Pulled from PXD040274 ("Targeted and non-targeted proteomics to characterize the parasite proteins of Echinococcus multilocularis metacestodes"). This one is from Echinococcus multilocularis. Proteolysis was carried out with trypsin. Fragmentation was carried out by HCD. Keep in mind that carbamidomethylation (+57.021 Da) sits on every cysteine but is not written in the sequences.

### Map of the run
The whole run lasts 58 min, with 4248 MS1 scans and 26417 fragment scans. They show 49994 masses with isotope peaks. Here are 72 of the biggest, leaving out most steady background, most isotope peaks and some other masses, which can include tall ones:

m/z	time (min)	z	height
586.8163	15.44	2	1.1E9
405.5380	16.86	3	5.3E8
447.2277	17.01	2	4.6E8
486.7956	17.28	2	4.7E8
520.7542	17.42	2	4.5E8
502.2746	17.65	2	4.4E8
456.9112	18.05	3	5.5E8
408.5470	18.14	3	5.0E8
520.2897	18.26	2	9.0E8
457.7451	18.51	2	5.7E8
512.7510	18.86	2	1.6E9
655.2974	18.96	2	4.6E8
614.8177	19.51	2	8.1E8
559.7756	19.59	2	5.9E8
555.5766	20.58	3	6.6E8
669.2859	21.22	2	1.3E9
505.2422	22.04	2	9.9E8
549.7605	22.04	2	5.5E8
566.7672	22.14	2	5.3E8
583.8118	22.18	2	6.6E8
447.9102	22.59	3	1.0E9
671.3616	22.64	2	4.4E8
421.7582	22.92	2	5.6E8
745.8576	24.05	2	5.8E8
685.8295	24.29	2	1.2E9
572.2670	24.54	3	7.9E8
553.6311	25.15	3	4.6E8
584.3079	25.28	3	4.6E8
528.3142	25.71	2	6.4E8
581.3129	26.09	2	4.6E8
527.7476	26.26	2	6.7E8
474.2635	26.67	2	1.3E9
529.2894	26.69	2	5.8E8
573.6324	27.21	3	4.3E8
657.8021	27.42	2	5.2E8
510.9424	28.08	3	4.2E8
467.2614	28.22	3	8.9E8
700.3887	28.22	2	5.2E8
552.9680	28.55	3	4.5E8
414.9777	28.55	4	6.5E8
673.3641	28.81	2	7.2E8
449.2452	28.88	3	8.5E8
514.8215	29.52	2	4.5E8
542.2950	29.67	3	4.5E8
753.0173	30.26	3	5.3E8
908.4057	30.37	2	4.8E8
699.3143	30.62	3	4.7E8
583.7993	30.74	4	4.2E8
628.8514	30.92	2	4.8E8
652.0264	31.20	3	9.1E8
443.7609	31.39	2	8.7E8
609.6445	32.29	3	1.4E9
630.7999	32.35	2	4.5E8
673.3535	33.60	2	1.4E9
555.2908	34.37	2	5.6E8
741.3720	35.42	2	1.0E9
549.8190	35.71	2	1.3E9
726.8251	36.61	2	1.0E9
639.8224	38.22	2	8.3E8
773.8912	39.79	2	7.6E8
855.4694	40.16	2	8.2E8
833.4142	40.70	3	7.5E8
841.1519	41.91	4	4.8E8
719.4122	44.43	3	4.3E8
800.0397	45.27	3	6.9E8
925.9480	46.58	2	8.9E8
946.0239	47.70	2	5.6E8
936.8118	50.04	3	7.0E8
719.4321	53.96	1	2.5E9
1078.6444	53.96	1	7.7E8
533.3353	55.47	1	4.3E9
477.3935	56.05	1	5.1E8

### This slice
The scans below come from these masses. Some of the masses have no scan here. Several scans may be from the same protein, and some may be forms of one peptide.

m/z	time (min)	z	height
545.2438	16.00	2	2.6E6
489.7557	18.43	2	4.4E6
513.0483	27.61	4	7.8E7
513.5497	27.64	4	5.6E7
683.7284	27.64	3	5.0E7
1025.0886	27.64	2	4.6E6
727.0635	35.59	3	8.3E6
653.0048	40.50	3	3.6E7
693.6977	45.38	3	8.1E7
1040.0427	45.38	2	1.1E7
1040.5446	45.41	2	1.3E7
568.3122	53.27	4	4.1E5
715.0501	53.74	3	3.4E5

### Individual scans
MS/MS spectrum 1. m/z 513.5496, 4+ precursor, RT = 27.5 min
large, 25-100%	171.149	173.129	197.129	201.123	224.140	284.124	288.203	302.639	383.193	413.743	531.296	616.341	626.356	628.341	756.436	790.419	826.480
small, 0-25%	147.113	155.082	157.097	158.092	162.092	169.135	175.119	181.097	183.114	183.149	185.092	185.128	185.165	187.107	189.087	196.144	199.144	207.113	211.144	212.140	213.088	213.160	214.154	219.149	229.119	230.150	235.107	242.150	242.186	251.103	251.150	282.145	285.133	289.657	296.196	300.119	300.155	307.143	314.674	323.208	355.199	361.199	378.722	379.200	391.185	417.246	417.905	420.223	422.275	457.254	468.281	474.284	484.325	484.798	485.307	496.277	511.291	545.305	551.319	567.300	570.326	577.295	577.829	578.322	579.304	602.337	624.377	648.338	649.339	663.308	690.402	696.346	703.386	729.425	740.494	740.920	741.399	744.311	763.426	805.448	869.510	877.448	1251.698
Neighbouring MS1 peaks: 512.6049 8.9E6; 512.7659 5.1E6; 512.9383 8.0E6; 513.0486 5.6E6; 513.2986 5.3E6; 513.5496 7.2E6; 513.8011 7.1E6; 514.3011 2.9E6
Peptide candidates:
#1 QLVVETKPGEVIKPNELR selected as M+2 - 0.99
Protein: DnaJ subfamily A (EmuJ_000101800, A0A087VYQ3)
Identified fragments: 628.341 y5, 626.356 y11^2, 288.203 y2, 756.436 y6, 284.124 int(PGE), 383.193 int(PGEV), 224.140 b2-H2O, 175.119 y1, 214.154 a2, 323.208 b3-H2O, 577.829 y10^2, 314.674 y5^2, 551.319 b5-H2O, 1251.698 y11, 417.905 y11^3, 496.277 int(PGEVI), 422.275 b4-H2O, 242.150 b2, 378.722 y6^2, 805.448 y14^2, 690.402 y12^2, 570.326 y15^3, 417.246 y3, 740.920 y13^2, 484.798 y8^2, 158.092 y1-NH3

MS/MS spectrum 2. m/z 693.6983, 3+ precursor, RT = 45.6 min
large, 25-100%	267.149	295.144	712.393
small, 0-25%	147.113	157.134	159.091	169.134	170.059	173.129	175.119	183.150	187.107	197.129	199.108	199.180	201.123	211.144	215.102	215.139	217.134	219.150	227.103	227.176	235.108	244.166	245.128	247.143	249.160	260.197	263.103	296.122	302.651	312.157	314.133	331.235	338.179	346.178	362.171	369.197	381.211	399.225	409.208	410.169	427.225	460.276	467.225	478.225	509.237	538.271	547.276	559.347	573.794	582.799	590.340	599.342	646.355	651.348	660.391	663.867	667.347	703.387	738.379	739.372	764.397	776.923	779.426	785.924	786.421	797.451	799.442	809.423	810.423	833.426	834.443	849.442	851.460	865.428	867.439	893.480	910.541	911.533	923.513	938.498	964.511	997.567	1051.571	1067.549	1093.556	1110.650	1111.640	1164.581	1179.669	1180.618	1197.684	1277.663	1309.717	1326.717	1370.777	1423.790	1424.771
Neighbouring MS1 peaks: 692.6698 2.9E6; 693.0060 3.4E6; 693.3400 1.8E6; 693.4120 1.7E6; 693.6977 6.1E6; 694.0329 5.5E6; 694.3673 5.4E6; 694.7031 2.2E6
Peptide candidates:
#1 FFVDFPESLSLHTVEALK - 0.99
Protein: DnaJ subfamily A (EmuJ_000101800, A0A087VYQ3)
Identified fragments: 267.149 a2, 295.144 b2, 712.393 y13^2, 227.103 int(PE), 147.113 y1, 997.567 y9, 797.451 y7, 314.133 int(PES), 235.108 int(DF-CO), 660.391 y6, 1197.684 y11, 362.171 int(FVD), 199.108 int(PE-CO), 215.102 int(VD), 1423.790 y13, 219.150 int(FV-CO), 260.197 y2, 910.541 y8, 331.235 y3, 786.421 y14^2 isotope, 201.123 int(SL), 599.342 y11^2, 173.129 int(SL-CO), 703.387 y13-H2O^2, 460.276 y4, 1110.650 y10, 247.143 int(FV), 296.122 int(PES-H2O), 785.924 y14^2, 263.103 int(DF), 399.225 y7^2, 559.347 y5, 1326.717 y12, 509.237 b4, 217.134 int(FP-CO), 245.128 int(FP), 663.867 y12^2, 187.107 int(VD-CO), 338.179 int(SLH), 590.340 y11-H2O^2, 834.443 y15-H2O^2, 776.923 y14-H2O^2, 467.225 int(HTVE), 1179.669 y11-H2O

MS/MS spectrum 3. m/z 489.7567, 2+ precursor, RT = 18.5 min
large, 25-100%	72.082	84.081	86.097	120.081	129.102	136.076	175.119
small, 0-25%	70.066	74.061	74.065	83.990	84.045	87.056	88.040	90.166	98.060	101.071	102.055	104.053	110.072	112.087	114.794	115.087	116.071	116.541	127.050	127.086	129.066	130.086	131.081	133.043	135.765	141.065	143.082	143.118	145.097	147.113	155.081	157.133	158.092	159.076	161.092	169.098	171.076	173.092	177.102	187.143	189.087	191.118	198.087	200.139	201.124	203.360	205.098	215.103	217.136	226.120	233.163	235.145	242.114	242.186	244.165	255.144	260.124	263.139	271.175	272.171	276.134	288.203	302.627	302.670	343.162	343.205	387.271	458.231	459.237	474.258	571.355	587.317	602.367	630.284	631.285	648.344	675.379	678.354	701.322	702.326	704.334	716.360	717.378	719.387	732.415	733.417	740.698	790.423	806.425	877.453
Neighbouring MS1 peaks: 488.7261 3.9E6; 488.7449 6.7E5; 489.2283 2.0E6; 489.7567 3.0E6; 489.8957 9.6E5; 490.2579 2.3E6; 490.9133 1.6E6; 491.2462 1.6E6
Peptide candidates:
#1 TAMTTNLAR - 0.50
#2 none of these - 0.50
Protein: Transcription factor eb (EmuJ_000253500, A0A087W295), if the peptide is right
Identified fragments: 86.097 immonium L/I, 175.119 y1, 104.053 immonium M, 74.061 a1, 145.097 a2, 158.092 y1-NH3, 112.087 immonium R-NH3, 877.453 y8, 675.379 y6, 173.092 b2, 806.425 y7, 87.056 immonium N, 155.081 b2-H2O

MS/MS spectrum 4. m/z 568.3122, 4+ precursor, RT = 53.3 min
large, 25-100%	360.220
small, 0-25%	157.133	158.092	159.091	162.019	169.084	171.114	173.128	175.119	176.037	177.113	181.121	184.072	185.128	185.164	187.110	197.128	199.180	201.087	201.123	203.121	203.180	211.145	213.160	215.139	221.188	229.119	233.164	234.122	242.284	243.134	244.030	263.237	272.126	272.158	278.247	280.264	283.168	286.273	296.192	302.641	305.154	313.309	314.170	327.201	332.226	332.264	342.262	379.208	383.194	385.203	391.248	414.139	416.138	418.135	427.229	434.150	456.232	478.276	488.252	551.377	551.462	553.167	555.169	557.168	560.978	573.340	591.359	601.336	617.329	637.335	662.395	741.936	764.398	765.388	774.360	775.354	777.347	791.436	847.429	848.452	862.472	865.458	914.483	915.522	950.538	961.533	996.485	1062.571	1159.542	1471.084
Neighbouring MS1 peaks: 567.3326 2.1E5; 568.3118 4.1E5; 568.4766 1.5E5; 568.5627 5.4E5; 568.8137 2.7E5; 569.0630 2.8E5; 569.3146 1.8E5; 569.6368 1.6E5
Peptide candidates:
#1 KMDLIYTMVITVAEALVGFR - 0.99
Protein: DnaJ subfamily A (EmuJ_000101800, A0A087VYQ3)
Identified fragments: 478.276 y4, 379.208 y3, 175.119 y1, 862.472 y8, 591.359 y5, 662.395 y6, 791.436 y7, 996.485 b8, 601.336 b5, 764.398 b6, 488.252 b4, 847.429 b7-H2O, 158.092 y1-NH3, 1062.571 y19-H2O^2, 573.340 a5

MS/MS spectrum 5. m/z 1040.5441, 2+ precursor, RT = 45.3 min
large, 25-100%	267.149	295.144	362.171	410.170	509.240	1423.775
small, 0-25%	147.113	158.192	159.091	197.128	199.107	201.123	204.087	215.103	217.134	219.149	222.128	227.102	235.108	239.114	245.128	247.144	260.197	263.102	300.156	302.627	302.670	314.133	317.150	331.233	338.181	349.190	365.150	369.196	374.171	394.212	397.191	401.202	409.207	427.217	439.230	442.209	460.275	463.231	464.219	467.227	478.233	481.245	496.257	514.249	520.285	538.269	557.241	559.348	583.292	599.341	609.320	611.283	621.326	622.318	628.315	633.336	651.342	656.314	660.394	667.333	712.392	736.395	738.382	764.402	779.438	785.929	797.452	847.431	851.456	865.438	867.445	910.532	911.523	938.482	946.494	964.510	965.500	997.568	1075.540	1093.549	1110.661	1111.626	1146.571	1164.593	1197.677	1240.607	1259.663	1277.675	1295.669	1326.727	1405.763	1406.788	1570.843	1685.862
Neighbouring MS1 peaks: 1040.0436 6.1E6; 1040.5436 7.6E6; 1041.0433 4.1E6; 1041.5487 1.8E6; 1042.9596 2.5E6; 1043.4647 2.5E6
Peptide candidates:
#1 FFVDFPESLSLHTVEALK selected as M+1 - 0.99
Protein: DnaJ subfamily A (EmuJ_000101800, A0A087VYQ3)
Identified fragments: 267.149 a2, 295.144 b2, 1423.775 y13, 362.171 int(FVD), 509.240 b4, 797.452 y7, 997.568 y9, 712.392 y13^2, 660.394 y6, 1197.677 y11, 147.113 y1, 263.102 int(DF), 227.102 int(PE), 460.275 y4, 910.532 y8, 331.233 y3, 1405.763 y13-H2O, 394.212 b3, 481.245 a4, 1110.661 y10, 235.108 int(DF-CO), 247.144 int(FV), 785.929 y14^2, 628.315 a5, 215.103 int(VD), 260.197 y2, 1326.727 y12, 559.348 y5, 219.149 int(FV-CO), 1570.843 y14, 314.133 int(PES), 199.107 int(PE-CO), 1685.862 y15, 656.314 b5, 599.341 y11^2, 245.128 int(FP), 779.438 y7-H2O, 427.217 int(PESL), 439.230 int(SLHT), 338.181 int(SLH), 374.171 int(FPE), 300.156 int(VEA), 401.202 int(TVEA), 514.249 int(PESLS), 467.227 int(HTVE), 201.123 int(SL), 217.134 int(FP-CO), 239.114 int(HT)

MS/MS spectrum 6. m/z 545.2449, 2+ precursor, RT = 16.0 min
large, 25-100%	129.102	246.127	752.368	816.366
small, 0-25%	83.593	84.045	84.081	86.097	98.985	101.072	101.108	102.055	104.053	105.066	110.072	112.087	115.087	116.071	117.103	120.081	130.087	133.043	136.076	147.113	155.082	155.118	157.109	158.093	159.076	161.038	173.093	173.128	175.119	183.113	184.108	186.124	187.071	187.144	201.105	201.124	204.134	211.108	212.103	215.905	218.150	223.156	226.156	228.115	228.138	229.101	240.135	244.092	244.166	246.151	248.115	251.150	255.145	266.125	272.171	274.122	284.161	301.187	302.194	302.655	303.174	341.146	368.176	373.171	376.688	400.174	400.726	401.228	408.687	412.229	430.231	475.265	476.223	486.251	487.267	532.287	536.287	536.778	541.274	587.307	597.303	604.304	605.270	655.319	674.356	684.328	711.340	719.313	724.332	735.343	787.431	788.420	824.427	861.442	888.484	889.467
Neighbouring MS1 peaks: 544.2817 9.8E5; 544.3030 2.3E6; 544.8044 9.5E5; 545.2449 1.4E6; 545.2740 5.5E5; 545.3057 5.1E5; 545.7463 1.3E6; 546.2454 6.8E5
Peptide candidates:
#1 CIPNEGM(ox)PR - 0.99
Protein: DnaJ subfamily A (EmuJ_000101800, A0A087VYQ3)
Identified fragments: 246.127 a2, 752.368 y7-CH4SO, 816.366 y7, 175.119 y1, 86.097 immonium L/I, 408.687 y7^2, 133.043 a1, 274.122 b2, 719.313 y6, 104.053 immonium M, 476.223 y4, 605.270 y5, 412.229 y4-CH4SO, 84.045 immonium E-H2O, 400.174 y7-NH3^2, 655.319 y6-CH4SO, 272.171 y2, 376.688 y7-CH4SO^2, 541.274 y5-CH4SO, 102.055 immonium E, 112.087 immonium R-NH3, 255.145 y2-NH3, 158.093 y1-NH3, 341.146 int(PNE), 157.109 y1-H2O

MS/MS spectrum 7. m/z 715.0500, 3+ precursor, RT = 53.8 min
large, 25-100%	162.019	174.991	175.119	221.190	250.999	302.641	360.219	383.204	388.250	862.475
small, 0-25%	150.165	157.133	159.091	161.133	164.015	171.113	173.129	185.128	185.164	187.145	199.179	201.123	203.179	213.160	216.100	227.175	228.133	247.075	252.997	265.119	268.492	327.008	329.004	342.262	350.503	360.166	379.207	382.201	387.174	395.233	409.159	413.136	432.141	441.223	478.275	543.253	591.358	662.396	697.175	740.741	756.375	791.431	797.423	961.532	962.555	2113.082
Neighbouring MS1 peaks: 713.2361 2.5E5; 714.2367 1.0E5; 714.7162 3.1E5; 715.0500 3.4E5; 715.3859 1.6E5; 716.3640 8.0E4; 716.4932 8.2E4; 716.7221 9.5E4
Peptide candidates:
#1 MDLIYTMVITVAEALVGFR selected as M+1 - 0.99
Protein: DnaJ subfamily A (EmuJ_000101800, A0A087VYQ3)
Identified fragments: 862.475 y8, 175.119 y1, 791.431 y7, 379.207 y3, 478.275 y4, 591.358 y5, 247.075 b2, 662.396 y6, 961.532 y9

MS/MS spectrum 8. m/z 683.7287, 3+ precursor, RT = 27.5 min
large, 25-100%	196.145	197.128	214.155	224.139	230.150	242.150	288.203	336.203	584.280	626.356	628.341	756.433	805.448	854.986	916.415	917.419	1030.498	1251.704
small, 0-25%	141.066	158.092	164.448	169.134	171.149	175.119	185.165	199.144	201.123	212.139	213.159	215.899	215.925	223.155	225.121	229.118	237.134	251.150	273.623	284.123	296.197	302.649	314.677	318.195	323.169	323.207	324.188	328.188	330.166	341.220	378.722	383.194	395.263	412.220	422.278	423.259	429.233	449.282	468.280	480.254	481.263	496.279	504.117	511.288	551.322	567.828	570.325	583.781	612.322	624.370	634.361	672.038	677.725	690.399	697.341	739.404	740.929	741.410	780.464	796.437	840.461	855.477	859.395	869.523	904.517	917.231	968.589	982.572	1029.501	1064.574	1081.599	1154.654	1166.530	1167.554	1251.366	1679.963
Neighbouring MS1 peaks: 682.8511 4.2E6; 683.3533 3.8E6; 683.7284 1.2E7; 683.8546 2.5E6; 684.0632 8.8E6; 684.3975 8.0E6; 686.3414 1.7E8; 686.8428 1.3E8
Peptide candidates:
#1 QLVVETKPGEVIKPNELR - 0.99
Protein: DnaJ subfamily A (EmuJ_000101800, A0A087VYQ3)
Identified fragments: 1251.704 y11, 628.341 y5, 626.356 y11^2, 214.155 a2, 242.150 b2, 756.433 y6, 230.150 int(TK), 224.139 b2-H2O, 805.448 y14^2, 288.203 y2, 854.986 y15^2, 677.725 precursor-H2O^3, 904.517 y16^2, 869.523 y7, 690.399 y12^2, 341.220 b3, 740.929 y13^2, 175.119 y1, 796.437 y14-H2O^2, 324.188 b3-NH3, 323.207 b3-H2O, 383.194 int(PGEV), 624.370 int(PGEVIK), 229.118 int(VE), 284.123 int(PGE), 212.139 int(TK-H2O), 968.589 y8, 378.722 y6^2, 330.166 int(VET), 1154.654 y10, 496.279 int(PGEVI), 412.220 int(KPGE), 201.123 int(VE-CO), 429.233 int(VVET), 423.259 b4-NH3, 570.325 y15^3, 185.165 int(LV-CO), 551.322 b5-H2O, 328.188 int(VVE), 225.121 b2-NH3, 314.677 y5^2, 739.404 y6-NH3, 1081.599 b10, 780.464 b7-H2O, 158.092 y1-NH3, 422.278 b4-H2O, 213.159 int(LV)
Probably mixed in: VVHIGYTDFASR [z=2] - 199.144 b2, 336.203 b3, 480.254 y4, 859.395 y7, 916.415 y8, 1029.501 y9

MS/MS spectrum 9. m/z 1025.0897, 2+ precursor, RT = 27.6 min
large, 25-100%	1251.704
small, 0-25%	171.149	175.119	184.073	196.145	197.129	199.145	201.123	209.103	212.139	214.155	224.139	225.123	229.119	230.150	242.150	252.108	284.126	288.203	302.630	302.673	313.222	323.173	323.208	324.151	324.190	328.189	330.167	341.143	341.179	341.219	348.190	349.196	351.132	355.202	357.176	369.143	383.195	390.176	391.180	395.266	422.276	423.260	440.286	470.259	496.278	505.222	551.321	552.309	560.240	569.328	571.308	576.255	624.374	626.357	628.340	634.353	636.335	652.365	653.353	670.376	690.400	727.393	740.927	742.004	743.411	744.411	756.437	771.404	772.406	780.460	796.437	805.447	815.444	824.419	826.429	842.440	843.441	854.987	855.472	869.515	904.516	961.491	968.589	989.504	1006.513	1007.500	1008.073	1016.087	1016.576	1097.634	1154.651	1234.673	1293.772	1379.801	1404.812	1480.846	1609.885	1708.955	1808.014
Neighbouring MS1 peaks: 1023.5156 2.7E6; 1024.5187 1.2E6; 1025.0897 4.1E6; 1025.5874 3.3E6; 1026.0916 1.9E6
The same neutral mass as scan 8, in a different charge state and at about the same time. Shared peaks include that scan's y10, y11, y11^2, y12^2, y13^2, y14^2, y15^2 and y16^2.
Peptide candidates:
#1 QLVVETKPGEVIKPNELR - 0.99
Protein: DnaJ subfamily A (EmuJ_000101800, A0A087VYQ3)
Identified fragments: 1251.704 y11, 341.219 b3, 628.340 y5, 1016.576 precursor-NH3^2, 242.150 b2, 214.155 a2, 1480.846 y13, 1379.801 y12, 324.190 b3-NH3, 230.150 int(TK), 756.437 y6, 1016.087 precursor-H2O^2, 288.203 y2, 423.260 b4-NH3, 626.357 y11^2, 1609.885 y14, 968.589 y8, 323.208 b3-H2O, 229.119 int(VE), 175.119 y1, 1708.955 y15, 1154.651 y10, 869.515 y7, 224.139 b2-H2O, 904.516 y16^2, 854.987 y15^2, 1234.673 y11-NH3, 551.321 b5-H2O, 780.460 b7-H2O, 569.328 b5, 422.276 b4-H2O, 740.927 y13^2, 690.400 y12^2, 440.286 b4, 496.278 int(PGEVI), 330.167 int(VET), 652.365 b6-H2O, 383.195 int(PGEV), 805.447 y14^2, 199.145 int(VV), 653.353 b6-NH3, 212.139 int(TK-H2O), 171.149 int(VV-CO), 624.374 int(PGEVIK), 328.189 int(VVE), 225.123 b2-NH3, 341.143 int(PNE), 284.126 int(PGE), 1404.812 b13-NH3, 1097.634 y9, 1808.014 y16, 313.222 a3, 201.123 int(VE-CO), 796.437 y14-H2O^2, 670.376 b6, 357.176 int(NEL)

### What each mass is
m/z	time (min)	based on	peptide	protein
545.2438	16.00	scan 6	CIPNEGM(ox)PR	DnaJ subfamily A (A0A087VYQ3)
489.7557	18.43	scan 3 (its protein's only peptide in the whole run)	TAMTTNLAR (uncertain)	Transcription factor eb (A0A087W295), if the peptide is right (rests on one peptide)
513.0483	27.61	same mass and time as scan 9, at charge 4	QLVVETKPGEVIKPNELR	DnaJ subfamily A (A0A087VYQ3)
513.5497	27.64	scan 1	QLVVETKPGEVIKPNELR selected as M+2	DnaJ subfamily A (A0A087VYQ3)
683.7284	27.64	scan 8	QLVVETKPGEVIKPNELR	DnaJ subfamily A (A0A087VYQ3)
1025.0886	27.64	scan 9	QLVVETKPGEVIKPNELR	DnaJ subfamily A (A0A087VYQ3)
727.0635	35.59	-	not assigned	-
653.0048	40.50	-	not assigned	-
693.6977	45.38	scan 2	FFVDFPESLSLHTVEALK	DnaJ subfamily A (A0A087VYQ3)
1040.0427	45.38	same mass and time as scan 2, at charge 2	FFVDFPESLSLHTVEALK	DnaJ subfamily A (A0A087VYQ3)
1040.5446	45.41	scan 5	FFVDFPESLSLHTVEALK selected as M+1	DnaJ subfamily A (A0A087VYQ3)
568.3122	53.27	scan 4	KMDLIYTMVITVAEALVGFR	DnaJ subfamily A (A0A087VYQ3)
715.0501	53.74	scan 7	MDLIYTMVITVAEALVGFR selected as M+1	DnaJ subfamily A (A0A087VYQ3)

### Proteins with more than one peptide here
- Scans 1, 2, 4, 5, 6, 7, 8 and 9: 5 peptides of DnaJ subfamily A (EmuJ_000101800, A0A087VYQ3). These scans cover residues 257-276, 286-312 and 326-343 of its 396 residues.